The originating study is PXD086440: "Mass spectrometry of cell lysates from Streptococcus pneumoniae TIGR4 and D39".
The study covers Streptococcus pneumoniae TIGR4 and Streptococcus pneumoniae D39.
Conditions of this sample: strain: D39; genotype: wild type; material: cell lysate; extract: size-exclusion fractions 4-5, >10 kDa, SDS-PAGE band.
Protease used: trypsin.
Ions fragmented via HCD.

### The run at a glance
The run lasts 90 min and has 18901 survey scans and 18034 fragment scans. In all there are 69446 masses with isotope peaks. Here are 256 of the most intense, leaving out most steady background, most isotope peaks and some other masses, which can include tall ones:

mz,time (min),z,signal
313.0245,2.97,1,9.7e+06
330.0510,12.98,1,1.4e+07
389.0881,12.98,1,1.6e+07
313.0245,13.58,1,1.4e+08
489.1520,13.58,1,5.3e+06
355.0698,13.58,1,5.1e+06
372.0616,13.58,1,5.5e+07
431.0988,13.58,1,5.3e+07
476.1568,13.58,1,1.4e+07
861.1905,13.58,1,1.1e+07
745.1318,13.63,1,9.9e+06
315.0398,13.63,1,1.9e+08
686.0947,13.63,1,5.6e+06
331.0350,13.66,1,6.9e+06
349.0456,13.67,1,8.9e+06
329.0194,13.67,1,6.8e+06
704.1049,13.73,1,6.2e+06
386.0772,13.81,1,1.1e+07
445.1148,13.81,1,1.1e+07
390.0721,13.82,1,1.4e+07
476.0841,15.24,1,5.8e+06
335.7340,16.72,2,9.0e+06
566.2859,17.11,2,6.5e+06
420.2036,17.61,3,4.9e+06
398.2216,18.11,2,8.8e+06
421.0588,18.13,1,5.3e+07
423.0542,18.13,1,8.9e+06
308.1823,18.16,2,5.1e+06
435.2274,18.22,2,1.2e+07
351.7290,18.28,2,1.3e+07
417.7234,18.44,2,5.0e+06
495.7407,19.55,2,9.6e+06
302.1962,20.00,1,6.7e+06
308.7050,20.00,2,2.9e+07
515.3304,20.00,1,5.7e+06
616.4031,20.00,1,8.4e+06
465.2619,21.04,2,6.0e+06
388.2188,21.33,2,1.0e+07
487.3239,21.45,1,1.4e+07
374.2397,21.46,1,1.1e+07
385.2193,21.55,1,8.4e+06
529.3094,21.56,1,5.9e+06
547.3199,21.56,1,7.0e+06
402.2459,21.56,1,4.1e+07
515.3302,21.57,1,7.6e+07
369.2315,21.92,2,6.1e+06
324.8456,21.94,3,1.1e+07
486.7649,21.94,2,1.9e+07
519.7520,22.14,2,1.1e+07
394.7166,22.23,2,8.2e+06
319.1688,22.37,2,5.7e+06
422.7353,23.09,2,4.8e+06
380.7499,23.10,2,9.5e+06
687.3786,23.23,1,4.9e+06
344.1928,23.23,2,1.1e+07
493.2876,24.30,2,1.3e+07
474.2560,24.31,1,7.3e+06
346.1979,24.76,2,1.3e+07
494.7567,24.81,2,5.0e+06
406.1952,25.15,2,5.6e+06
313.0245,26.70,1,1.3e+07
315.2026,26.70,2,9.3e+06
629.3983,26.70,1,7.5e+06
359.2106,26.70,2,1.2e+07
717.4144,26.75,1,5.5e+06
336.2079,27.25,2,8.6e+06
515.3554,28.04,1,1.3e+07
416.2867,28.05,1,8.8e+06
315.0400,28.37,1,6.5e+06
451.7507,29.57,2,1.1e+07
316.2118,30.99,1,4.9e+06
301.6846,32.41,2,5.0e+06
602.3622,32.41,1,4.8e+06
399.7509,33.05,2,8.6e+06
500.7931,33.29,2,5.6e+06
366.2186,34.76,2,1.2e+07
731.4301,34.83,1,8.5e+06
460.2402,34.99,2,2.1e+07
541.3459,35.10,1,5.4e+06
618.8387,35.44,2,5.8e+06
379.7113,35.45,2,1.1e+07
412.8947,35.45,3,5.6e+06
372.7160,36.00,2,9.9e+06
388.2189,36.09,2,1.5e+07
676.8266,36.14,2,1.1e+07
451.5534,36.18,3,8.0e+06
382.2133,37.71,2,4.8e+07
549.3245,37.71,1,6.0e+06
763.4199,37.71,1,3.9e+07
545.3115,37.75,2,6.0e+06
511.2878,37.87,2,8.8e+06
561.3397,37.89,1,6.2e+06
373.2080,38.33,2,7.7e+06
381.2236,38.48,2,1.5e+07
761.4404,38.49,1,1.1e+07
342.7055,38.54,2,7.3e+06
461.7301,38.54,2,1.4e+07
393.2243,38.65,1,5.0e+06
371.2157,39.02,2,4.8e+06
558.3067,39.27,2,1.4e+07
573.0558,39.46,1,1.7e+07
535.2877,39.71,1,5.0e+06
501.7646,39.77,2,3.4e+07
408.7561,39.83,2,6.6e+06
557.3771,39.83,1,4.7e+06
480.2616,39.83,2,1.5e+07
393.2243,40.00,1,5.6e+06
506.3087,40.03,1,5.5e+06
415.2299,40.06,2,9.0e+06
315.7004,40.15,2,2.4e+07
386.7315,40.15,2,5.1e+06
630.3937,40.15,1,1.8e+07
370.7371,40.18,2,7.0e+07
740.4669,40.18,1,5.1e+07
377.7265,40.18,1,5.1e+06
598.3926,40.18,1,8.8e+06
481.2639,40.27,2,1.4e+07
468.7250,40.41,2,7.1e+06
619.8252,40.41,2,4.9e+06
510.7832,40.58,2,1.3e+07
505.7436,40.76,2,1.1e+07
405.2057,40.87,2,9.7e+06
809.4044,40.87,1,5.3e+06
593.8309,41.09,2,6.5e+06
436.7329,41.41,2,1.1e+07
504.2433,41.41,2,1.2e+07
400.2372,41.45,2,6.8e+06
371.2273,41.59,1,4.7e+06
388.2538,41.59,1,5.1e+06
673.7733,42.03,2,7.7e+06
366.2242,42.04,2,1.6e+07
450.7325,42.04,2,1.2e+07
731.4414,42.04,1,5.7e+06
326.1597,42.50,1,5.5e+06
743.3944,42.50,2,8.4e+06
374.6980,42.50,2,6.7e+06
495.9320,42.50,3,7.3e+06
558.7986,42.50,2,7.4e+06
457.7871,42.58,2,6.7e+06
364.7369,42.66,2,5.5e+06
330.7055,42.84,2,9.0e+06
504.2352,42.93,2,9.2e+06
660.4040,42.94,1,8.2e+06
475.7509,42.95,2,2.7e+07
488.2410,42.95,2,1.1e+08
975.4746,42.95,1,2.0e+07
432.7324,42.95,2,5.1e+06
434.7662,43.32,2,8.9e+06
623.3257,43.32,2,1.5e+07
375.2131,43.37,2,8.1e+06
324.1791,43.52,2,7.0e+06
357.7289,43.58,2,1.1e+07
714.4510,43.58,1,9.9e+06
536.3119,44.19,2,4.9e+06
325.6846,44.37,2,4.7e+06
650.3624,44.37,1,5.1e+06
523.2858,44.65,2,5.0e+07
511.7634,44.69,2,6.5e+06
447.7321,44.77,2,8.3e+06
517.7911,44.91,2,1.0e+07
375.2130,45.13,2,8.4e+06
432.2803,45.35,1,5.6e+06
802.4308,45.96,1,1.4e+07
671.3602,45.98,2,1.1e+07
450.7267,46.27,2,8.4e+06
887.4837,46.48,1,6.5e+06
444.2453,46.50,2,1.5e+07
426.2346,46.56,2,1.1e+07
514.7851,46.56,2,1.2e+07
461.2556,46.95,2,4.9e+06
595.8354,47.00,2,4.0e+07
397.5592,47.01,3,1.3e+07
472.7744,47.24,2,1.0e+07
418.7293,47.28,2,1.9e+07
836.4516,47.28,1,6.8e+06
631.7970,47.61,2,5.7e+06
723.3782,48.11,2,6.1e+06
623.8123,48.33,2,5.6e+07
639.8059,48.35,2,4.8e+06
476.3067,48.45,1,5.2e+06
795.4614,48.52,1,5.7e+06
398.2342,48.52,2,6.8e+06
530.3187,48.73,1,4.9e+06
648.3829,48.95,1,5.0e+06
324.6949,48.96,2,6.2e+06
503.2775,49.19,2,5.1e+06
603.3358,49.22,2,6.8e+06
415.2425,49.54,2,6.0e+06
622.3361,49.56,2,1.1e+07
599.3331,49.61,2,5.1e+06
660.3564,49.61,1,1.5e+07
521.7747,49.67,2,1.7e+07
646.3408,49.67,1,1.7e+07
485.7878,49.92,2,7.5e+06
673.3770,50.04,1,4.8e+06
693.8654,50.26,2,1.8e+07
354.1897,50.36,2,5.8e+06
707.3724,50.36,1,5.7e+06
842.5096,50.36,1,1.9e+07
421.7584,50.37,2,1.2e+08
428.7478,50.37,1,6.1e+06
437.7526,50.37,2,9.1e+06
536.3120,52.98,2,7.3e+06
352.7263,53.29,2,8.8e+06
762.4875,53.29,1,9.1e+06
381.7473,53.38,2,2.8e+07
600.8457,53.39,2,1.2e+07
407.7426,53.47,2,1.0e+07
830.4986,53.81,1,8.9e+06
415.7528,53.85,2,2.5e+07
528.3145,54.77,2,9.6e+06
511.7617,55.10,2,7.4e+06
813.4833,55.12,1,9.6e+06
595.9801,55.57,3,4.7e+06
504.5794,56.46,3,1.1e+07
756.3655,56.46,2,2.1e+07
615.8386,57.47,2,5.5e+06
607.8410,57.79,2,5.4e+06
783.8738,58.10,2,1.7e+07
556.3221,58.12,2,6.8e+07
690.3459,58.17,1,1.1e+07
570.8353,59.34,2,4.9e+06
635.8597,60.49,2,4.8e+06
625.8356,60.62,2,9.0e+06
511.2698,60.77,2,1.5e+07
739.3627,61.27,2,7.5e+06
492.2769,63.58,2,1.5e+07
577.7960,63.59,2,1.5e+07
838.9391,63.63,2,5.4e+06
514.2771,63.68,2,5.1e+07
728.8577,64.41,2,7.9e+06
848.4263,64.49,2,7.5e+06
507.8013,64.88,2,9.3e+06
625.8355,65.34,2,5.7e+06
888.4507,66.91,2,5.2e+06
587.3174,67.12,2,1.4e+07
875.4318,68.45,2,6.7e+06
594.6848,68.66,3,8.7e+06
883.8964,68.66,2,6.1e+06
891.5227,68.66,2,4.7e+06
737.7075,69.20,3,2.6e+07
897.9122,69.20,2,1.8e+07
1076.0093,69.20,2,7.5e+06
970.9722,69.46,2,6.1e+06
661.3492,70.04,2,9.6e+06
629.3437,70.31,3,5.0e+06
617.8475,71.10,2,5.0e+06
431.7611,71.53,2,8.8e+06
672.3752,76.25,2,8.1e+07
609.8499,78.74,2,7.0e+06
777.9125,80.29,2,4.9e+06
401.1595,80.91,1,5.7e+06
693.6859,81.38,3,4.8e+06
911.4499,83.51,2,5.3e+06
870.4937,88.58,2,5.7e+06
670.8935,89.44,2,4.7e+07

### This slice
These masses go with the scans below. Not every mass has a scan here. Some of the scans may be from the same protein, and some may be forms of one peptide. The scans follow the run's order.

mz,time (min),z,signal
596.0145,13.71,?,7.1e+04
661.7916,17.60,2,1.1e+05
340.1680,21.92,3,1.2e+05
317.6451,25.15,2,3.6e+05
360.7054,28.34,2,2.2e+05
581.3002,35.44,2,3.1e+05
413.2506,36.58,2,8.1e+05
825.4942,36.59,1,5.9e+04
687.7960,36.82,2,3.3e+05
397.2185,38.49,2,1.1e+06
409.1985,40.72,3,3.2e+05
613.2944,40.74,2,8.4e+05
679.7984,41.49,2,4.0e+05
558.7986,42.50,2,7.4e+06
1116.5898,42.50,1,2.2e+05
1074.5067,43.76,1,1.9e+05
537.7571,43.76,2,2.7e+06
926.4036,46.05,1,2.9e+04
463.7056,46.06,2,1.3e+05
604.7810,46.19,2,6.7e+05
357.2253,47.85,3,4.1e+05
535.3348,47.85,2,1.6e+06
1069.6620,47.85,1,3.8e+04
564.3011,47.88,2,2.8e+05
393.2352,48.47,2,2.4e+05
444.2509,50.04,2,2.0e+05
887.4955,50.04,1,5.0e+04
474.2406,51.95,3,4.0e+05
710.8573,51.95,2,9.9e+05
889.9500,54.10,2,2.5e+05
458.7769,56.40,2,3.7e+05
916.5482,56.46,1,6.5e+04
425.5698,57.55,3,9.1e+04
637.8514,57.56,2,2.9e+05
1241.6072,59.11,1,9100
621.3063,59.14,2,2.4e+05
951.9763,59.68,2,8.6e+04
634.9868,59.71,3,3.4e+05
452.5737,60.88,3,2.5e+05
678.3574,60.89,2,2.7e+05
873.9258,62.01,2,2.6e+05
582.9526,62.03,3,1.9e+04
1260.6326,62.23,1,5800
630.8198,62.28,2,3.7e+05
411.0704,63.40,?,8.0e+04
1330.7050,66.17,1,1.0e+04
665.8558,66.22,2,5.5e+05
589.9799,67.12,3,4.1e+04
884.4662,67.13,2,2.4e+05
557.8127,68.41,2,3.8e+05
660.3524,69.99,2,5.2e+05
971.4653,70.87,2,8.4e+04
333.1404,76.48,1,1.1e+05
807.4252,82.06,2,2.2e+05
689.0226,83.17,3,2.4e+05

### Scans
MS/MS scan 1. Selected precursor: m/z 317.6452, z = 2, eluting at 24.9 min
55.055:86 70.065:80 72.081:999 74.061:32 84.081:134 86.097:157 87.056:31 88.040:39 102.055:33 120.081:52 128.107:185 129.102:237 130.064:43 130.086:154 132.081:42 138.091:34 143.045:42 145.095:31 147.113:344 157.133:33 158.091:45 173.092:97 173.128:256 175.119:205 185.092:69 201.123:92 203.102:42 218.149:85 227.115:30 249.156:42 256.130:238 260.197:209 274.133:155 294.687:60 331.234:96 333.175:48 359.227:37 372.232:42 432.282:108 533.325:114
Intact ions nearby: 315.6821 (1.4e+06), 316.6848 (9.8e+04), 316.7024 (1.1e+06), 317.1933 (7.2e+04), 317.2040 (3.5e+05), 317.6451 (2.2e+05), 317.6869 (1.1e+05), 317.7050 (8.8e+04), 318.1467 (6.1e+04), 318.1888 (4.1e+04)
Candidates, best first: unidentified

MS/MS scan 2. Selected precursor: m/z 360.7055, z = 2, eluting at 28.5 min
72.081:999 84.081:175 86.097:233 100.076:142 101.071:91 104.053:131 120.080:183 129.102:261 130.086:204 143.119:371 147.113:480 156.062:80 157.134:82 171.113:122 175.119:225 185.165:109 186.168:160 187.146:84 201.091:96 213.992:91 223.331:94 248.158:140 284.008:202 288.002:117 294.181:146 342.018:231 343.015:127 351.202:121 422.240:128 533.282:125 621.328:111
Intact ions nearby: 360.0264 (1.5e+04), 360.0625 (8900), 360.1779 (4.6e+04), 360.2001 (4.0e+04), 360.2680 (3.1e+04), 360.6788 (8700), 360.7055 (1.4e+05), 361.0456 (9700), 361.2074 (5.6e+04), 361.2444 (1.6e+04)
Candidates, best first:
1. VAQAGFK	99%
Labelled peaks:
72.081 999 immonium V
84.081 175 immonium K-NH3
86.097 233 ?
100.076 142 ?
101.071 91 immonium Q
104.053 131 ?
120.080 183 immonium F
129.102 261 y1-H2O
130.086 204 y1-NH3
143.119 371 a2
147.113 480 y1
156.062 80 ?
157.134 82 ?
171.113 122 b2
175.119 225 ?
185.165 109 ?
186.168 160 ?
187.146 84 ?
201.091 96 ?
213.992 91 ?
223.331 94 ?
248.158 140 ?
284.008 202 ?
288.002 117 ?
294.181 146 y2
342.018 231 ?
343.015 127 ?
351.202 121 y3
422.240 128 y4
533.282 125 ?
621.328 111 ?

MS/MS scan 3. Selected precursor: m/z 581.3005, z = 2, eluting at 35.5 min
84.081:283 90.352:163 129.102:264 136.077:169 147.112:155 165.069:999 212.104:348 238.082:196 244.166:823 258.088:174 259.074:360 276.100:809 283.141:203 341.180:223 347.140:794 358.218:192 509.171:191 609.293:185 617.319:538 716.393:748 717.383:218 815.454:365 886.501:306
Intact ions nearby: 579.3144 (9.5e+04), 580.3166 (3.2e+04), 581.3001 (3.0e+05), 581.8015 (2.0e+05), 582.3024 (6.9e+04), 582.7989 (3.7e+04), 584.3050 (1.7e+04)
Candidates, best first:
1. M[+15.9949]QAVVGTTNPK	99%
Labelled peaks:
84.081 283 immonium K-NH3
90.352 163 ?
129.102 264 y1-H2O
136.077 169 ?
147.112 155 y1
165.069 999 ?
212.104 348 b2-CH4SO
238.082 196 ?
244.166 823 y2
258.088 174 b2-H2O
259.074 360 b2-NH3
276.100 809 b2
283.141 203 b3-CH4SO
341.180 223 y3-NH3
347.140 794 b3
358.218 192 ?
509.171 191 ?
609.293 185 ?
617.319 538 y6
716.393 748 y7
717.383 218 ?
815.454 365 y8
886.501 306 y9

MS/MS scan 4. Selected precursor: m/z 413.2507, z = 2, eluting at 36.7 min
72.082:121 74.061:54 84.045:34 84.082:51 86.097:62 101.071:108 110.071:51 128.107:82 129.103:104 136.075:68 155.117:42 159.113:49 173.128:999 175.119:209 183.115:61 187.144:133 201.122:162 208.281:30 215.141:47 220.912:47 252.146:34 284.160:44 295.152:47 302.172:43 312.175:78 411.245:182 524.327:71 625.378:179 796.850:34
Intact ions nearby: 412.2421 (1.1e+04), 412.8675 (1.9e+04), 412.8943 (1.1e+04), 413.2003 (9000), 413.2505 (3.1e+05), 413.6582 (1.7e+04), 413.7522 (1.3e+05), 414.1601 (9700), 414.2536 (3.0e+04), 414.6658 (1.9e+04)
Candidates, best first:
1. TVTIVHR	99%
Labelled peaks:
72.082 121 immonium V
74.061 54 a1
84.045 34 ?
84.082 51 ?
86.097 62 immonium L/I
101.071 108 ?
110.071 51 immonium H
128.107 82 ?
129.103 104 ?
136.075 68 ?
155.117 42 ?
159.113 49 ?
173.128 999 a2
175.119 209 y1
183.115 61 b2-H2O
187.144 133 ?
201.122 162 b2
208.281 30 ?
215.141 47 ?
220.912 47 ?
252.146 34 ?
284.160 44 b3-H2O
295.152 47 y2-NH3
302.172 43 b3
312.175 78 y2
411.245 182 y3
524.327 71 y4
625.378 179 y5
796.850 34 ?

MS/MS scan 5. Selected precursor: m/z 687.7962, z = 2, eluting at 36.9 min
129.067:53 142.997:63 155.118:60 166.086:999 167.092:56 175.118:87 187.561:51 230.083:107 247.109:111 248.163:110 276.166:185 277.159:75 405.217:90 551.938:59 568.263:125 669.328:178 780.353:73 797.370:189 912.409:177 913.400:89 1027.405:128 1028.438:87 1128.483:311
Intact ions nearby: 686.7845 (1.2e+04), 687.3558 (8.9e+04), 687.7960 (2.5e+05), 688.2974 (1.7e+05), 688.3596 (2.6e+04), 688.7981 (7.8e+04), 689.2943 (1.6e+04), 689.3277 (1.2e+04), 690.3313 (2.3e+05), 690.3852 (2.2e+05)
Candidates, best first:
1. VM[+15.9949]TDDQTYETR	99%
Labelled peaks:
129.067 53 ?
142.997 63 ?
155.118 60 ?
166.086 999 ?
167.092 56 ?
175.118 87 y1
187.561 51 ?
230.083 107 ?
247.109 111 b2
248.163 110 ?
276.166 185 y2
277.159 75 ?
405.217 90 y3
551.938 59 ?
568.263 125 y4
669.328 178 y5
780.353 73 y6-NH3
797.370 189 y6
912.409 177 y7
913.400 89 ?
1027.405 128 ?
1028.438 87 ?
1128.483 311 y9

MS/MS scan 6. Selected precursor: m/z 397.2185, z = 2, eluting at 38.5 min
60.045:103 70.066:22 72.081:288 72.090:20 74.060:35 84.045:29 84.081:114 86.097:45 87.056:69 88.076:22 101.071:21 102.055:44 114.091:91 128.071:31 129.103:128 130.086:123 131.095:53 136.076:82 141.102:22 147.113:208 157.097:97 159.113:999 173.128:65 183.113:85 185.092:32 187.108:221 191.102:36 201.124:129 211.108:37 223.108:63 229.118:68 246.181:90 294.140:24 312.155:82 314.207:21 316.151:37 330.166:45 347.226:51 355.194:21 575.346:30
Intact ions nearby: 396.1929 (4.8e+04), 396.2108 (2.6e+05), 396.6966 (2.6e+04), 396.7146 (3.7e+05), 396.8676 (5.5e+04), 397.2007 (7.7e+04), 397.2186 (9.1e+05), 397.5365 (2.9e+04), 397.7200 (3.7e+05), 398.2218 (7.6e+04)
Candidates, best first: unknown

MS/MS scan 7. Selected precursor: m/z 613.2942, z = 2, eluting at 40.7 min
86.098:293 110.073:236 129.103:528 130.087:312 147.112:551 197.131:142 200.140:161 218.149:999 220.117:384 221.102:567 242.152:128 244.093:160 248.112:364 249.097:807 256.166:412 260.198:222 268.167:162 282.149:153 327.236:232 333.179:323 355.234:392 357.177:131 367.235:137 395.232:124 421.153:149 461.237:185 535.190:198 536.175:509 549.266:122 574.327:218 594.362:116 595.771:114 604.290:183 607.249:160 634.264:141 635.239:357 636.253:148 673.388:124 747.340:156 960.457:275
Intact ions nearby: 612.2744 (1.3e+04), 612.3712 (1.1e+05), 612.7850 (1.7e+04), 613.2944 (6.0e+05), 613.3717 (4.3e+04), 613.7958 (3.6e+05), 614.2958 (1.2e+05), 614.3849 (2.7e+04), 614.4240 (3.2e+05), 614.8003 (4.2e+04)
Candidates, best first:
1. QHGDDVLQDAK	99%
Labelled peaks:
86.098 293 immonium L/I
110.073 236 immonium H
129.103 528 y1-H2O
130.087 312 y1-NH3
147.112 551 y1
197.131 142 ?
200.140 161 y2-H2O
218.149 999 y2
220.117 384 ?
221.102 567 ?
242.152 128 int(LQ)
244.093 160 int(QD)
248.112 364 b2-H2O
249.097 807 b2-NH3
256.166 412 ?
260.198 222 ?
268.167 162 ?
282.149 153 ?
327.236 232 ?
333.179 323 y3
355.234 392 ?
357.177 131 int(LQD)
367.235 137 ?
395.232 124 ?
421.153 149 b4-NH3
461.237 185 y4
535.190 198 b5-H2O
536.175 509 b5-NH3
549.266 122 y10²⁺
574.327 218 y5
594.362 116 ?
595.771 114 ?
604.290 183 prec-H2O²⁺
607.249 160 ?
634.264 141 b6-H2O
635.239 357 b6-NH3
636.253 148 ?
673.388 124 y6
747.340 156 b7-H2O
960.457 275 y9

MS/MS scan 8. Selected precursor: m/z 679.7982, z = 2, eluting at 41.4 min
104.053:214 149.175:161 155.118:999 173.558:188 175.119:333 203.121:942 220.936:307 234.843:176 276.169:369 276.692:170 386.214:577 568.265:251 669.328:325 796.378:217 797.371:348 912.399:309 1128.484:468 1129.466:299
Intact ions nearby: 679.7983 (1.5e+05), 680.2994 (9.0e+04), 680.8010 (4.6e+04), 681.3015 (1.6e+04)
Against scan 5, this peptide measures about 16.00 Da lighter. The peaks in common include scan 5's y1, y2, y4, y5, y6, y7 and y9.
Candidates, best first:
1. VMTDDQTYETR	99%
Labelled peaks:
104.053 214 immonium M
149.175 161 ?
155.118 999 ?
173.558 188 ?
175.119 333 y1
203.121 942 a2
220.936 307 ?
234.843 176 ?
276.169 369 y2
276.692 170 ?
386.214 577 ?
568.265 251 y4
669.328 325 y5
796.378 217 ?
797.371 348 y6
912.399 309 y7
1128.484 468 y9
1129.466 299 ?

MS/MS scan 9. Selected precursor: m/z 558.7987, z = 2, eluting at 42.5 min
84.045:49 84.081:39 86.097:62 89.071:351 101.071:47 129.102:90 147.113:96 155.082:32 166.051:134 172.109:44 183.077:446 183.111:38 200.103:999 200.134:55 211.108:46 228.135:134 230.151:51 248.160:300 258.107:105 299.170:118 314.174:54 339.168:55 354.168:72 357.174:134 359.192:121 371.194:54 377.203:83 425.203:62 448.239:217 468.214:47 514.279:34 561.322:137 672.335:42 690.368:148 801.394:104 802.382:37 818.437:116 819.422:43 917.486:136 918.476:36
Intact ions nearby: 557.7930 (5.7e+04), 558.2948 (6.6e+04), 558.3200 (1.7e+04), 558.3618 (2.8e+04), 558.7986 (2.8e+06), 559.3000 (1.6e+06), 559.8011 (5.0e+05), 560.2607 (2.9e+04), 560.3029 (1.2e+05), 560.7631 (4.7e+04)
Candidates, best first:
1. AQVQEIAETK	99%
Labelled peaks:
84.045 49 immonium E-H2O
84.081 39 immonium K-NH3
86.097 62 immonium L/I
89.071 351 ?
101.071 47 immonium Q
129.102 90 y1-H2O
147.113 96 y1
155.082 32 ?
166.051 134 ?
172.109 44 a2
183.077 446 b2-NH3
183.111 38 ?
200.103 999 b2
200.134 55 ?
211.108 46 ?
228.135 134 int(QV)
230.151 51 y2-H2O
248.160 300 y2
258.107 105 int(QE)
299.170 118 b3
314.174 54 ?
339.168 55 int(VQE-H2O)
354.168 72 ?
357.174 134 int(VQE)
359.192 121 y3-H2O
371.194 54 int(QEI)
377.203 83 y3
425.203 62 ?
448.239 217 y4
468.214 47 ?
514.279 34 y9-H2O²⁺
561.322 137 y5
672.335 42 ?
690.368 148 y6
801.394 104 y7-NH3
802.382 37 ?
818.437 116 ?
819.422 43 ?
917.486 136 y8
918.476 36 ?

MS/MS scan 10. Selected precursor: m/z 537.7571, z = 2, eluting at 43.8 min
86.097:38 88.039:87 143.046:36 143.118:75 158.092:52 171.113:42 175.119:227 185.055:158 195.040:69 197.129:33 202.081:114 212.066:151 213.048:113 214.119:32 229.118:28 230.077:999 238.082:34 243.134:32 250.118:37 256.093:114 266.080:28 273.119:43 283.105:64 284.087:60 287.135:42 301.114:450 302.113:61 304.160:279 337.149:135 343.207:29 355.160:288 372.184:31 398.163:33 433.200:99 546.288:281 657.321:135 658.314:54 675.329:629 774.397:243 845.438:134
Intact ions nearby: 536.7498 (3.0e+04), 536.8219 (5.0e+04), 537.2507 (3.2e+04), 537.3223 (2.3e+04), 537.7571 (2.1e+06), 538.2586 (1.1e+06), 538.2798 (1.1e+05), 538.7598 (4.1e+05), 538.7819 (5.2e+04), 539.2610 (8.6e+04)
Candidates, best first:
1. DNAVELEER	99%
Labelled peaks:
86.097 38 immonium L/I
88.039 87 a1
143.046 36 ?
143.118 75 int(AV-CO)
158.092 52 y1-NH3
171.113 42 int(AV)
175.119 227 y1
185.055 158 ?
195.040 69 ?
197.129 33 ?
202.081 114 a2
212.066 151 b2-H2O
213.048 113 b2-NH3
214.119 32 ?
229.118 28 int(VE)
230.077 999 b2
238.082 34 ?
243.134 32 int(EL)
250.118 37 ?
256.093 114 ?
266.080 28 ?
273.119 43 a3
283.105 64 b3-H2O
284.087 60 b3-NH3
287.135 42 y2-NH3
301.114 450 b3
302.113 61 ?
304.160 279 y2
337.149 135 ?
343.207 29 ?
355.160 288 ?
372.184 31 ?
398.163 33 ?
433.200 99 y3
546.288 281 y4
657.321 135 y5-H2O
658.314 54 ?
675.329 629 y5
774.397 243 y6
845.438 134 y7

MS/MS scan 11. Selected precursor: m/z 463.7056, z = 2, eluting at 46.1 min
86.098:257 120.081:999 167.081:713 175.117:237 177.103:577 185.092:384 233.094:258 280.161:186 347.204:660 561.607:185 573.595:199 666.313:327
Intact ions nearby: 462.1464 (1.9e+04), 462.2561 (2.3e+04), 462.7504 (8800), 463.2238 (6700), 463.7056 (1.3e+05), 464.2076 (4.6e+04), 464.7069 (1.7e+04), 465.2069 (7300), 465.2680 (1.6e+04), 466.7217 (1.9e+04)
Candidates, best first:
1. EMGFDATR	90%
Labelled peaks:
86.098 257 ?
120.081 999 immonium F
167.081 713 ?
175.117 237 y1
177.103 577 ?
185.092 384 ?
233.094 258 a2
280.161 186 ?
347.204 660 y3
561.607 185 ?
573.595 199 ?
666.313 327 y6

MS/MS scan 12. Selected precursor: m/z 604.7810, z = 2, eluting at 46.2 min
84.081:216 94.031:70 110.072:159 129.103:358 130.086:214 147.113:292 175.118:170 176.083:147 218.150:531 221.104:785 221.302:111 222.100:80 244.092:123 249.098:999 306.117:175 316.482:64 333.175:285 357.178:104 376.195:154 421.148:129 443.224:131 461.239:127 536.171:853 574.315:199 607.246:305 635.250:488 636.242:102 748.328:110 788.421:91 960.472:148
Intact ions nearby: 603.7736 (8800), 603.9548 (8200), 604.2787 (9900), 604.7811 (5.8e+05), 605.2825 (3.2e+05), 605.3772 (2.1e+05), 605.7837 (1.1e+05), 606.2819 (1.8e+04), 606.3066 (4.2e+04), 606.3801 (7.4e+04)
Against scan 7, this peptide measures about 17.03 Da lighter. The peaks in common include scan 7's y1, y2, y3, y4, y5 and y9.
Candidates, best first:
1. [-17.0265]-QHGDDVLQDAK	99%
Labelled peaks:
84.081 216 immonium K-NH3
94.031 70 ?
110.072 159 immonium H
129.103 358 y1-H2O
130.086 214 y1-NH3
147.113 292 y1
175.118 170 ?
176.083 147 ?
218.150 531 y2
221.104 785 a2
221.302 111 ?
222.100 80 ?
244.092 123 int(QD)
249.098 999 b2
306.117 175 b3
316.482 64 ?
333.175 285 y3
357.178 104 int(LQD)
376.195 154 ?
421.148 129 b4
443.224 131 y4-H2O
461.239 127 y4
536.171 853 b5
574.315 199 y5
607.246 305 a6
635.250 488 b6
636.242 102 ?
748.328 110 b7
788.421 91 y7
960.472 148 y9

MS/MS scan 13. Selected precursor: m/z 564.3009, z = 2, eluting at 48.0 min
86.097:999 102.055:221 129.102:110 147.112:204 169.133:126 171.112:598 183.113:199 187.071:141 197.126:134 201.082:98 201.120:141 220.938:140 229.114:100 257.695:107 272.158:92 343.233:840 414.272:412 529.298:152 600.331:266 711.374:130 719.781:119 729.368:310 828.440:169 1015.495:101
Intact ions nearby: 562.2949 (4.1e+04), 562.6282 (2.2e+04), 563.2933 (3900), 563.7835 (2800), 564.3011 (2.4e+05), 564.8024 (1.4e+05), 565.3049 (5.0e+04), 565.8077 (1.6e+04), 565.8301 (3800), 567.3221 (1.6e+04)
Candidates, best first:
1. LGEVEADAPVK	99%
Labelled peaks:
86.097 999 immonium L/I
102.055 221 immonium E
129.102 110 y1-H2O
147.112 204 y1
169.133 126 int(PV-CO)
171.112 598 b2
183.113 199 ?
187.071 141 int(GE)
197.126 134 int(PV)
201.082 98 ?
201.120 141 ?
220.938 140 ?
229.114 100 ?
257.695 107 ?
272.158 92 a3
343.233 840 y3
414.272 412 y4
529.298 152 y5
600.331 266 y6
711.374 130 y7-H2O
719.781 119 ?
729.368 310 y7
828.440 169 y8
1015.495 101 ?

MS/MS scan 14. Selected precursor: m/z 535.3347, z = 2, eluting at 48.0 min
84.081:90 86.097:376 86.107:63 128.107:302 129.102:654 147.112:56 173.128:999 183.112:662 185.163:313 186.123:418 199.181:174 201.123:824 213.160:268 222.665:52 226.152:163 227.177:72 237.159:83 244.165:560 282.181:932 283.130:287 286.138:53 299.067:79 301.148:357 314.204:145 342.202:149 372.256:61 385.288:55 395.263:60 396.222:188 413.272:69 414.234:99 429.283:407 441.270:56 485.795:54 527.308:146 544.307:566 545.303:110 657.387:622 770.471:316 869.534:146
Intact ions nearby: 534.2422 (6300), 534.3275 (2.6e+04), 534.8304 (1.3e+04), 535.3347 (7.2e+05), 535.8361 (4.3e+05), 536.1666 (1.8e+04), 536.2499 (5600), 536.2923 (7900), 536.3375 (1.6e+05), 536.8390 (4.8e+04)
Candidates, best first:
1. VTVLIDGKPK	99%
Labelled peaks:
84.081 90 immonium K-NH3
86.097 376 immonium L/I
86.107 63 ?
128.107 302 ?
129.102 654 y1-H2O
147.112 56 y1
173.128 999 a2
183.112 662 b2-H2O
185.163 313 int(VL-CO)
186.123 418 int(GK)
199.181 174 ?
201.123 824 b2
213.160 268 int(VL)
222.665 52 ?
226.152 163 y2-H2O
227.177 72 ?
237.159 83 ?
244.165 560 y2
282.181 932 b3-H2O
283.130 287 ?
286.138 53 int(IDG)
299.067 79 ?
301.148 357 int(DGK)
314.204 145 int(TVL)
342.202 149 int(LID)
372.256 61 y3
385.288 55 ?
395.263 60 b4-H2O
396.222 188 ?
413.272 69 b4
414.234 99 int(IDGK)
429.283 407 y4
441.270 56 int(VLID)
485.795 54 y9²⁺
527.308 146 ?
544.307 566 y5
545.303 110 ?
657.387 622 y6
770.471 316 y7
869.534 146 y8

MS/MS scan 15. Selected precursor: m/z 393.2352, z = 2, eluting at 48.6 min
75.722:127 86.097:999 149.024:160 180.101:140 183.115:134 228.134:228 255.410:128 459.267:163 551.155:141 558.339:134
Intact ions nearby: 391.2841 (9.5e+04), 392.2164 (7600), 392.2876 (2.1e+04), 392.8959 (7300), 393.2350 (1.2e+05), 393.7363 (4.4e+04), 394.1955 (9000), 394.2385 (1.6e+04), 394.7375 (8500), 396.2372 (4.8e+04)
Candidates, best first:
1. INVGNRL	60%
Labelled peaks:
75.722 127 ?
86.097 999 immonium L/I
149.024 160 ?
180.101 140 ?
183.115 134 ?
228.134 228 b2
255.410 128 ?
459.267 163 y4
551.155 141 ?
558.339 134 y5

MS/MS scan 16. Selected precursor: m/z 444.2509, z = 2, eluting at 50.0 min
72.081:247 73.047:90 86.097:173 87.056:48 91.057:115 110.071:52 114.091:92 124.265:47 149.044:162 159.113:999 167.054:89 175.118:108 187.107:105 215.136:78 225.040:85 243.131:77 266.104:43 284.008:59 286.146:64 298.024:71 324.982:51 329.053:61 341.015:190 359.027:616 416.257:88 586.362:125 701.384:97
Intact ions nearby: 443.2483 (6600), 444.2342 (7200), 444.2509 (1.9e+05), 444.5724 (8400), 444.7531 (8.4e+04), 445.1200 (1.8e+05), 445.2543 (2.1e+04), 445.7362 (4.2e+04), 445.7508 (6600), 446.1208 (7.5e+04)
Candidates, best first:
1. SVDGILQR	95%
Labelled peaks:
72.081 247 immonium V
73.047 90 ?
86.097 173 immonium L/I
87.056 48 ?
91.057 115 ?
110.071 52 ?
114.091 92 ?
124.265 47 ?
149.044 162 ?
159.113 999 a2
167.054 89 ?
175.118 108 y1
187.107 105 b2
215.136 78 ?
225.040 85 ?
243.131 77 ?
266.104 43 ?
284.008 59 ?
286.146 64 y2-NH3
298.024 71 ?
324.982 51 ?
329.053 61 ?
341.015 190 ?
359.027 616 ?
416.257 88 y3
586.362 125 y5
701.384 97 y6

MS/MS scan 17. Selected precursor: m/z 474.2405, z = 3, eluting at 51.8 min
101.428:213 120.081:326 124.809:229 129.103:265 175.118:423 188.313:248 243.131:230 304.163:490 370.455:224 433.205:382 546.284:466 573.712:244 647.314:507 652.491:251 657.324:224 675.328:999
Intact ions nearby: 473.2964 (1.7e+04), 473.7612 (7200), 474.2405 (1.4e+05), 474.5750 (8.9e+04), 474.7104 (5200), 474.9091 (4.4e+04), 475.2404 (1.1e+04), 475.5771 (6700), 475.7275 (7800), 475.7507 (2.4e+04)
Compared with scan 10, this peptide measures about 346.20 Da heavier. Recurring here: scan 10's y1, y2, y3, y4 and y5. Moved by the same mass: that scan's b3 to 647.31 (b6 here).
Candidates, best first:
1. AFKDNAVELEER	99%
Labelled peaks:
101.428 213 ?
120.081 326 immonium F
124.809 229 ?
129.103 265 ?
175.118 423 y1
188.313 248 ?
243.131 230 int(EL)
304.163 490 y2
370.455 224 ?
433.205 382 y3
546.284 466 y4
573.712 244 ?
647.314 507 b6
652.491 251 ?
657.324 224 y5-H2O
675.328 999 y5

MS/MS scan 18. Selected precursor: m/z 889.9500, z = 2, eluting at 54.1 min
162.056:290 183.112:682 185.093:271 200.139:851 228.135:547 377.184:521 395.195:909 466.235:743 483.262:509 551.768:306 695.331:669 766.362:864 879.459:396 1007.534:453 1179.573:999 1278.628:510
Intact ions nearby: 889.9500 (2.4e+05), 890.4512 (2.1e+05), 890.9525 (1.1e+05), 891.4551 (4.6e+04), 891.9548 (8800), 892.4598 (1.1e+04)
Candidates, best first:
1. QVTTAVGDGAIAGQEAYK	90%
Labelled peaks:
162.056 290 ?
183.112 682 ?
185.093 271 ?
200.139 851 a2
228.135 547 b2
377.184 521 ?
395.195 909 ?
466.235 743 ?
483.262 509 b5-H2O
551.768 306 ?
695.331 669 y6
766.362 864 y7
879.459 396 y8
1007.534 453 y10
1179.573 999 y12
1278.628 510 y13

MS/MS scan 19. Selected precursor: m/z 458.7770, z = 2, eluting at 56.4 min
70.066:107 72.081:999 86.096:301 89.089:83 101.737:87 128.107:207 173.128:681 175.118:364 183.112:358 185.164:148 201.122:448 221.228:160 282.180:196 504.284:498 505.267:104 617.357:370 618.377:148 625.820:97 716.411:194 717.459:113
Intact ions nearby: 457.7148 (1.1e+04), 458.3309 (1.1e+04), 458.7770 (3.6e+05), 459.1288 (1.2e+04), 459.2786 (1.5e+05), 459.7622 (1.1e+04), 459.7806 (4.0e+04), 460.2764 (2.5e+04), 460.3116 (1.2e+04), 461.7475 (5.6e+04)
Candidates, best first:
1. VTVLSIER	98%
Labelled peaks:
70.066 107 ?
72.081 999 immonium V
86.096 301 immonium L/I
89.089 83 ?
101.737 87 ?
128.107 207 ?
173.128 681 a2
175.118 364 y1
183.112 358 b2-H2O
185.164 148 ?
201.122 448 b2
221.228 160 ?
282.180 196 b3-H2O
504.284 498 y4
505.267 104 ?
617.357 370 y5
618.377 148 ?
625.820 97 ?
716.411 194 ?
717.459 113 ?

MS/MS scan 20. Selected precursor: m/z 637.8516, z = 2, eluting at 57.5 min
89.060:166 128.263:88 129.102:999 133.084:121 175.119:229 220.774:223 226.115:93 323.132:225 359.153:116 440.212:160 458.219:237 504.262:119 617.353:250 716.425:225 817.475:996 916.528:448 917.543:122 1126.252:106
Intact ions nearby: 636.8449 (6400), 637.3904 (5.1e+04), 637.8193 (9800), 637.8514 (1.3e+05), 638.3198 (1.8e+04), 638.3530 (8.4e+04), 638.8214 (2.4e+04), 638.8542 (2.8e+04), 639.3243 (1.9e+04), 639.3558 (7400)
Candidates, best first:
1. DDKVTVLSIER	99%
Labelled peaks:
89.060 166 ?
128.263 88 ?
129.102 999 ?
133.084 121 ?
175.119 229 y1
220.774 223 ?
226.115 93 ?
323.132 225 ?
359.153 116 b3
440.212 160 b4-H2O
458.219 237 b4
504.262 119 ?
617.353 250 y5
716.425 225 y6
817.475 996 y7
916.528 448 y8
917.543 122 ?
1126.252 106 ?

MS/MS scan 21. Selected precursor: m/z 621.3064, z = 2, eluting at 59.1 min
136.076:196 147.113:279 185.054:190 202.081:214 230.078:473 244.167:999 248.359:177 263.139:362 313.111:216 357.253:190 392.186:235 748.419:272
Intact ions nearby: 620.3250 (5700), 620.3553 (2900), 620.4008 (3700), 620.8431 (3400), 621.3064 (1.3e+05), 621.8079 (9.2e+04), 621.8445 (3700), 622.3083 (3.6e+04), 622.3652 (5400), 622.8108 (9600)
Candidates, best first:
1. DNTYVYELPK	99%
Labelled peaks:
136.076 196 immonium Y
147.113 279 y1
185.054 190 ?
202.081 214 a2
230.078 473 b2
244.167 999 y2
248.359 177 ?
263.139 362 int(YV)
313.111 216 b3-H2O
357.253 190 y3
392.186 235 int(VYE)
748.419 272 y6

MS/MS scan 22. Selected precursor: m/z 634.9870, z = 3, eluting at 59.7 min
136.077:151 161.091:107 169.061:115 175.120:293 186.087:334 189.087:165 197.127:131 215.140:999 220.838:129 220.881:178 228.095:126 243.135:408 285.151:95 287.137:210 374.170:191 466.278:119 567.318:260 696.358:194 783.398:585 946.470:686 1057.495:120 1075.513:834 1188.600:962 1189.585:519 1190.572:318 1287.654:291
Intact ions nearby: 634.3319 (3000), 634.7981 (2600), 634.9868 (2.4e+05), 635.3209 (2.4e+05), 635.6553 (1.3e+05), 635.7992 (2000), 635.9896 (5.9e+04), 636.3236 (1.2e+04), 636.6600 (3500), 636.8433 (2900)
Candidates, best first:
1. LESTGQVLEYSETYKR	99%
Labelled peaks:
136.077 151 immonium Y
161.091 107 int(ST-CO)
169.061 115 ?
175.120 293 y1
186.087 334 int(GQ)
189.087 165 int(ST)
197.127 131 ?
215.140 999 a2
220.838 129 ?
220.881 178 ?
228.095 126 ?
243.135 408 b2
285.151 95 ?
287.137 210 int(TGQ)
374.170 191 int(STGQ)
466.278 119 y3
567.318 260 y4
696.358 194 y5
783.398 585 y6
946.470 686 y7
1057.495 120 y8-H2O
1075.513 834 y8
1188.600 962 y9
1189.585 519 b11-H2O
1190.572 318 b11-NH3
1287.654 291 y10

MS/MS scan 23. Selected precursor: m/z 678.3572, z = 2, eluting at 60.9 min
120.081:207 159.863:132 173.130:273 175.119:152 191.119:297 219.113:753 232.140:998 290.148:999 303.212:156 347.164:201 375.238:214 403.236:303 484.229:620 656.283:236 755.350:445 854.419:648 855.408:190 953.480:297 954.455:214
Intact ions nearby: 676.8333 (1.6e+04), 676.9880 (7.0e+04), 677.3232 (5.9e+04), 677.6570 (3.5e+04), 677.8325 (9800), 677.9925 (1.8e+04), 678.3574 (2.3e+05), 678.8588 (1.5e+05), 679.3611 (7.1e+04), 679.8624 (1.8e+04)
Candidates, best first:
1. FAALVVVGDHN[+0.9840]GR	99%
Labelled peaks:
120.081 207 immonium F
159.863 132 ?
173.130 273 ?
175.119 152 y1
191.119 297 a2
219.113 753 b2
232.140 998 y2
290.148 999 b3
303.212 156 ?
347.164 201 y3
375.238 214 a4
403.236 303 b4
484.229 620 y4
656.283 236 y6
755.350 445 y7
854.419 648 y8
855.408 190 ?
953.480 297 y9
954.455 214 ?

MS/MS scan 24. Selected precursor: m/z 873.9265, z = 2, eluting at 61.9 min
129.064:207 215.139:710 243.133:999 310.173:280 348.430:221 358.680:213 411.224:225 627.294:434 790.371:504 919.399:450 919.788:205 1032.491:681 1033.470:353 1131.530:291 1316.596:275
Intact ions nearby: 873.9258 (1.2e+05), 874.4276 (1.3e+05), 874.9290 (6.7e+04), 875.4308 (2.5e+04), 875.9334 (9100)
Against scan 22, the neutral mass is about 156.10 Da lighter. Recurring here: scan 22's b2. Moved by the same mass: scan 22's y3 to 310.17 (y2 here), y4 to 411.22 (y3 here), y6 to 627.29 (y5 here), y7 to 790.37 (y6 here), y8 to 919.40 (y7 here).
Candidates, best first:
1. LESTGQVLEYSETYK	99%
Labelled peaks:
129.064 207 ?
215.139 710 a2
243.133 999 b2
310.173 280 y2
348.430 221 ?
358.680 213 ?
411.224 225 y3
627.294 434 y5
790.371 504 y6
919.399 450 y7
919.788 205 ?
1032.491 681 y8
1033.470 353 ?
1131.530 291 ?
1316.596 275 ?

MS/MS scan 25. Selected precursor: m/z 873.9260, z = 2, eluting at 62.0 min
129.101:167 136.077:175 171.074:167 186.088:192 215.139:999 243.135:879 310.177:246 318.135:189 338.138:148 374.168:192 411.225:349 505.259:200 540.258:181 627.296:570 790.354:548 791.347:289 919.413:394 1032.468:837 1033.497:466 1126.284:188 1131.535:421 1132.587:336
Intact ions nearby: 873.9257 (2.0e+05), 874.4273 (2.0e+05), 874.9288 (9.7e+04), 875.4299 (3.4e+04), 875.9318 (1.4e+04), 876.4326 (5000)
The same precursor as scan 24 and at about the same time. The peaks in common include that scan's b2, y2, y3, y5, y6, y7 and y8.
Candidates, best first:
1. LESTGQVLEYSETYK	99%
Labelled peaks:
129.101 167 y1-H2O
136.077 175 immonium Y
171.074 167 ?
186.088 192 int(GQ)
215.139 999 a2
243.135 879 b2
310.177 246 y2
318.135 189 ?
338.138 148 ?
374.168 192 int(STGQ)
411.225 349 y3
505.259 200 ?
540.258 181 y4
627.296 570 y5
790.354 548 y6
791.347 289 ?
919.413 394 y7
1032.468 837 y8
1033.497 466 ?
1126.284 188 ?
1131.535 421 y9
1132.587 336 ?

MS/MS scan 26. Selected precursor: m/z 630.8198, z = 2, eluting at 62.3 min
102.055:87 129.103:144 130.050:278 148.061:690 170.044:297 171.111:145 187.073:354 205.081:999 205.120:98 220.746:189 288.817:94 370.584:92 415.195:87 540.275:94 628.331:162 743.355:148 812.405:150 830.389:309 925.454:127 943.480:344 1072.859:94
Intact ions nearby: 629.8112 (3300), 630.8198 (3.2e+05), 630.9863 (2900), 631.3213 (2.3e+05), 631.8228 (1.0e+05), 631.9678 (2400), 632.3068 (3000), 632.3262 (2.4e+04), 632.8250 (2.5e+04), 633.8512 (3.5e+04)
Candidates, best first:
1. KEEQLDSLIGE	99%
Labelled peaks:
102.055 87 immonium E
129.103 144 ?
130.050 278 y1-H2O
148.061 690 y1
170.044 297 ?
171.111 145 int(IG)
187.073 354 y2-H2O
205.081 999 y2
205.120 98 ?
220.746 189 ?
288.817 94 ?
370.584 92 ?
415.195 87 ?
540.275 94 ?
628.331 162 b5
743.355 148 b6
812.405 150 ?
830.389 309 b7
925.454 127 b8-H2O
943.480 344 b8
1072.859 94 ?

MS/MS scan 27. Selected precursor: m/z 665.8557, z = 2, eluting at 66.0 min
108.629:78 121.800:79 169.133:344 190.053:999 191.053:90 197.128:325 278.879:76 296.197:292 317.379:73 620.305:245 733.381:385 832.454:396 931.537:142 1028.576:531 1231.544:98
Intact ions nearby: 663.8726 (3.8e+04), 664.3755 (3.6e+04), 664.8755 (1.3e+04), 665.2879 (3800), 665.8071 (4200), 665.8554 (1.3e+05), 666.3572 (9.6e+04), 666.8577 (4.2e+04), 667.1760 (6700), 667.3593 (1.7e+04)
Candidates, best first:
1. [+42.0106]-M[+15.9949]IPVVIEQTSR	99%
Labelled peaks:
108.629 78 ?
121.800 79 ?
169.133 344 int(PV-CO)
190.053 999 b1
191.053 90 ?
197.128 325 int(PV)
278.879 76 ?
296.197 292 int(PVV)
317.379 73 ?
620.305 245 y5
733.381 385 y6
832.454 396 y7
931.537 142 y8
1028.576 531 y9
1231.544 98 ?

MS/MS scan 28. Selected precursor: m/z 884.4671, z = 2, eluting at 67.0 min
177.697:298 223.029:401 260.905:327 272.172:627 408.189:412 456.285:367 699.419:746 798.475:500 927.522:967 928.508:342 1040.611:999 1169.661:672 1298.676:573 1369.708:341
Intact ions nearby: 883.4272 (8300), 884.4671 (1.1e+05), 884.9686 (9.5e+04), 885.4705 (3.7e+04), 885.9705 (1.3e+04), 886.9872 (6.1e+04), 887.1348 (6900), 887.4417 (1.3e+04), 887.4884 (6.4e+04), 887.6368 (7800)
Candidates, best first:
1. LGNNAEELEVSGVAIPR	99%
Labelled peaks:
177.697 298 ?
223.029 401 ?
260.905 327 ?
272.172 627 y2
408.189 412 ?
456.285 367 y4
699.419 746 y7
798.475 500 y8
927.522 967 y9
928.508 342 ?
1040.611 999 y10
1169.661 672 y11
1298.676 573 y12
1369.708 341 y13

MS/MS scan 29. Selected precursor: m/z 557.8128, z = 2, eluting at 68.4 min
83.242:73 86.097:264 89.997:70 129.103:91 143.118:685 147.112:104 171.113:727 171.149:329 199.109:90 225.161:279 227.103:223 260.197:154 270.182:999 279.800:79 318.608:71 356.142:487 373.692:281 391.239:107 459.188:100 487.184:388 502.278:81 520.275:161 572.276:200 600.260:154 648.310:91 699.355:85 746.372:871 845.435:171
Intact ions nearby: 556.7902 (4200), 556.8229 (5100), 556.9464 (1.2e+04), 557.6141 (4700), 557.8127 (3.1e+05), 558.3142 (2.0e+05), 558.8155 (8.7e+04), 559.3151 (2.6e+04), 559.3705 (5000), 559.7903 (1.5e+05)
Candidates, best first:
1. GLVVPEEMLK	99%
Labelled peaks:
83.242 73 ?
86.097 264 immonium L/I
89.997 70 ?
129.103 91 y1-H2O
143.118 685 a2
147.112 104 y1
171.113 727 b2
171.149 329 ?
199.109 90 int(PE-CO)
225.161 279 ?
227.103 223 int(PE)
260.197 154 y2
270.182 999 b3
279.800 79 ?
318.608 71 ?
356.142 487 ?
373.692 281 y6²⁺
391.239 107 y3
459.188 100 ?
487.184 388 int(PEEM)
502.278 81 y4-H2O
520.275 161 y4
572.276 200 ?
600.260 154 ?
648.310 91 ?
699.355 85 ?
746.372 871 y6
845.435 171 y7

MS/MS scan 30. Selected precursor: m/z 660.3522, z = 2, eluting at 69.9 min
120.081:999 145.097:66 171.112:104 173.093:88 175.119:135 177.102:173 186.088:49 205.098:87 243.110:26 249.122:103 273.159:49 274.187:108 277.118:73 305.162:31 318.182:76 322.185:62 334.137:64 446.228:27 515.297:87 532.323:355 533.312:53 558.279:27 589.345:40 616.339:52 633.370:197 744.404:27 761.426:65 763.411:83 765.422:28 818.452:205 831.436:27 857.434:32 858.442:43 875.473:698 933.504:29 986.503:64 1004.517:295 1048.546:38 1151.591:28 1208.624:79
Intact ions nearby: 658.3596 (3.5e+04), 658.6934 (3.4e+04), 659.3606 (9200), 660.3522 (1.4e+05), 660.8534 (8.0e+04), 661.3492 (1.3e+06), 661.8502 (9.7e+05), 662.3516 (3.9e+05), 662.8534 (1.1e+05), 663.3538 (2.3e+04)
Candidates, best first:
1. TAVDGIFAVGDVR	99%
Labelled peaks:
120.081 999 immonium F
145.097 66 a2
171.112 104 ?
173.093 88 b2
175.119 135 y1
177.102 173 ?
186.088 49 ?
205.098 87 ?
243.110 26 ?
249.122 103 ?
273.159 49 ?
274.187 108 y2
277.118 73 ?
305.162 31 ?
318.182 76 ?
322.185 62 ?
334.137 64 ?
446.228 27 y4
515.297 87 ?
532.323 355 ?
533.312 53 ?
558.279 27 ?
589.345 40 ?
616.339 52 y6
633.370 197 ?
744.404 27 ?
761.426 65 ?
763.411 83 y7
765.422 28 ?
818.452 205 ?
831.436 27 ?
857.434 32 ?
858.442 43 ?
875.473 698 ?
933.504 29 y9
986.503 64 ?
1004.517 295 ?
1048.546 38 y10
1151.591 28 ?
1208.624 79 ?
Apparently also in the isolation window: LGFEGGQTPLFR, 2+, precursor 661.35. Ions: b2 at 171.11, b3 at 318.18, y2 at 322.19, y4 at 532.32, y5 at 633.37, y6 at 761.43, y7 at 818.45, y8 at 875.47, y9 at 1004.52, y10 at 1151.59

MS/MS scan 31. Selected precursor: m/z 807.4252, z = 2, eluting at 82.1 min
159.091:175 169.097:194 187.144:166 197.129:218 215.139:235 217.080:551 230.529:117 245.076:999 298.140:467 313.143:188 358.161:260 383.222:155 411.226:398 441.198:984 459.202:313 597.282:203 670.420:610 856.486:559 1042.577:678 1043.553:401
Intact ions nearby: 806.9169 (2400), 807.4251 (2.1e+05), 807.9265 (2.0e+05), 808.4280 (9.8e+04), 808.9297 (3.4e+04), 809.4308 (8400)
Candidates, best first:
1. DEITLWGEPAEILK	90%
Labelled peaks:
159.091 175 immonium W
169.097 194 int(PA)
187.144 166 int(IT-CO)
197.129 218 int(IT-H2O)
215.139 235 int(IT)
217.080 551 a2
230.529 117 ?
245.076 999 b2
298.140 467 int(EPA)
313.143 188 ?
358.161 260 b3
383.222 155 ?
411.226 398 int(PAEI)
441.198 984 b4-H2O
459.202 313 b4
597.282 203 ?
670.420 610 y6
856.486 559 y8
1042.577 678 y9
1043.553 401 ?

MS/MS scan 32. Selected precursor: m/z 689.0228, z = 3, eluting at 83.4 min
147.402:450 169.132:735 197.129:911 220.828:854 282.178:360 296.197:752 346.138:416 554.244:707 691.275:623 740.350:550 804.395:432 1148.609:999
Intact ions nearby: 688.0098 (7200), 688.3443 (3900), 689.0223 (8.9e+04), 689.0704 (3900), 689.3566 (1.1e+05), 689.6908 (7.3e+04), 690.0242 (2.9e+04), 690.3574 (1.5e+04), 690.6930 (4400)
Candidates, best first:
1. TADQAGM[+15.9949]IIPVVISVYEDK	60%
Labelled peaks:
147.402 450 ?
169.132 735 ?
197.129 911 ?
220.828 854 ?
282.178 360 ?
296.197 752 int(PVV)
346.138 416 ?
554.244 707 y4
691.275 623 b7
740.350 550 y6
804.395 432 ?
1148.609 999 y10

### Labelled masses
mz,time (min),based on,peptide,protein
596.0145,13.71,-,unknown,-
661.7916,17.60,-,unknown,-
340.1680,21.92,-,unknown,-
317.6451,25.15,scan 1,unknown,-
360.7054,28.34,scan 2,VAQAGFK,rsfS
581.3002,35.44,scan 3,M[+15.9949]QAVVGTTNPK,"Oxidoreductase, aldo/keto reductase family protein (A0A0H2ZLY3)"
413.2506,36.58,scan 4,TVTIVHR,trxB
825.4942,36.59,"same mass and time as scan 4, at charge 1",TVTIVHR,trxB
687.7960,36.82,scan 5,VM[+15.9949]TDDQTYETR,trxB
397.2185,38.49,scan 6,unknown,-
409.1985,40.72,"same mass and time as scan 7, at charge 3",QHGDDVLQDAK,Uncharacterized protein (A0A0H2ZMP5)
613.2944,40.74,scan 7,QHGDDVLQDAK,Uncharacterized protein (A0A0H2ZMP5)
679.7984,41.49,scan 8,VMTDDQTYETR,trxB
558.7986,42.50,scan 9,AQVQEIAETK,rplK
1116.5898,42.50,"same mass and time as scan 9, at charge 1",AQVQEIAETK,rplK
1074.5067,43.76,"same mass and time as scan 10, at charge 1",DNAVELEER,rpsE
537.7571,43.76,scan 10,DNAVELEER,rpsE
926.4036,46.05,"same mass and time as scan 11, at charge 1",EMGFDATR,hprK
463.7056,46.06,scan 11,EMGFDATR,hprK
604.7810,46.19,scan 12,[-17.0265]-QHGDDVLQDAK,Uncharacterized protein (A0A0H2ZMP5)
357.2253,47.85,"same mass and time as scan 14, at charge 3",VTVLIDGKPK,rpmB
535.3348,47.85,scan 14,VTVLIDGKPK,rpmB
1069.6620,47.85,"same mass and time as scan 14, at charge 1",VTVLIDGKPK,rpmB
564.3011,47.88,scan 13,LGEVEADAPVK,yabA
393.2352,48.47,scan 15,INVGNRL (uncertain),"atpC, if the peptide is right"
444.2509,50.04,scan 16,SVDGILQR,"Oxidoreductase, aldo/keto reductase family protein (A0A0H2ZLY3)"
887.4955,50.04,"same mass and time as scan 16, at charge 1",SVDGILQR,"Oxidoreductase, aldo/keto reductase family protein (A0A0H2ZLY3)"
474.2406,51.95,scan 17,AFKDNAVELEER,rpsE
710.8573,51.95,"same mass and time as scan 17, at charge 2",AFKDNAVELEER,rpsE
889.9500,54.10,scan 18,QVTTAVGDGAIAGQEAYK,trxB
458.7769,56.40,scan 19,VTVLSIER,"Transcriptional regulator, GntR family protein (A0A0H2ZMA3)"
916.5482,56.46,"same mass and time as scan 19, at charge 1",VTVLSIER,"Transcriptional regulator, GntR family protein (A0A0H2ZMA3)"
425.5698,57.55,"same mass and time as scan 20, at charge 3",DDKVTVLSIER,"Transcriptional regulator, GntR family protein (A0A0H2ZMA3)"
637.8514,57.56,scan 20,DDKVTVLSIER,"Transcriptional regulator, GntR family protein (A0A0H2ZMA3)"
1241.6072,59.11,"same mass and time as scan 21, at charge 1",DNTYVYELPK,ahrC
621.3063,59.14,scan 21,DNTYVYELPK,ahrC
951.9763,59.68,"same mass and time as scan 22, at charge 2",LESTGQVLEYSETYKR,"Transcriptional regulator, GntR family protein (A0A0H2ZMA3)"
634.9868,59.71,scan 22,LESTGQVLEYSETYKR,"Transcriptional regulator, GntR family protein (A0A0H2ZMA3)"
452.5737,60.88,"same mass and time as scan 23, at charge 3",FAALVVVGDHN[+0.9840]GR,rpsE
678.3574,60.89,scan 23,FAALVVVGDHN[+0.9840]GR,rpsE
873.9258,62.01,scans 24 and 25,LESTGQVLEYSETYK,"Transcriptional regulator, GntR family protein (A0A0H2ZMA3)"
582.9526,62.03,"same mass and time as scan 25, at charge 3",LESTGQVLEYSETYK,"Transcriptional regulator, GntR family protein (A0A0H2ZMA3)"
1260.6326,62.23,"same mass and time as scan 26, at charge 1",KEEQLDSLIGE,Uncharacterized protein (A0A0H2ZMP5)
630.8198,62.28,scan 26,KEEQLDSLIGE,Uncharacterized protein (A0A0H2ZMP5)
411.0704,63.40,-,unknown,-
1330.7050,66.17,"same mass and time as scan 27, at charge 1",[+42.0106]-M[+15.9949]IPVVIEQTSR,clpP
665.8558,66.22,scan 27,[+42.0106]-M[+15.9949]IPVVIEQTSR,clpP
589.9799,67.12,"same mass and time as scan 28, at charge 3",LGNNAEELEVSGVAIPR,hprK
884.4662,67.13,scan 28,LGNNAEELEVSGVAIPR,hprK
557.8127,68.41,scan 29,GLVVPEEMLK,hprK
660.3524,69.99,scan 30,TAVDGIFAVGDVR,trxB
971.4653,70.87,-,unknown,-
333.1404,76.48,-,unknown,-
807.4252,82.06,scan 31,DEITLWGEPAEILK,hprK
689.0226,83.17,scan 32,TADQAGM[+15.9949]IIPVVISVYEDK (uncertain),"rplK, if the peptide is right"

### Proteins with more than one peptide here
- Scans 3 and 16: 2 peptides of Oxidoreductase, aldo/keto reductase family protein (SPD_0693, A0A0H2ZLY3). These scans cover residues 101-108 and 268-278 of its 308 residues.
- Scans 4, 5, 8, 18 and 30: 4 peptides of Thioredoxin reductase (trxB, A0A0H2ZQI7). These scans cover residues 91-101, 165-171, 262-274 and 280-297 of its 303 residues.
- Scans 7, 12 and 26: 2 peptides of Uncharacterized protein (SPD_1928, A0A0H2ZMP5). These scans cover residues 75-85 and 93-103 of its 103 residues.
- Scans 10, 17 and 23: 3 peptides of Small ribosomal subunit protein uS5 (rpsE, Q04ML9). These scans cover residues 2-13 and 32-44 of its 164 residues.
- Scans 11, 28, 29 and 31: 4 peptides of HPr kinase/phosphorylase (hprK, Q04JT7). These scans cover residues 91-100, 185-198, 244-260 and 286-293 of its 311 residues.
- Scans 19, 20, 22, 24 and 25: 4 peptides of Transcriptional regulator, GntR family protein (SPD_0064, A0A0H2ZMA3). These scans cover residues 98-108 and 217-232 of its 247 residues.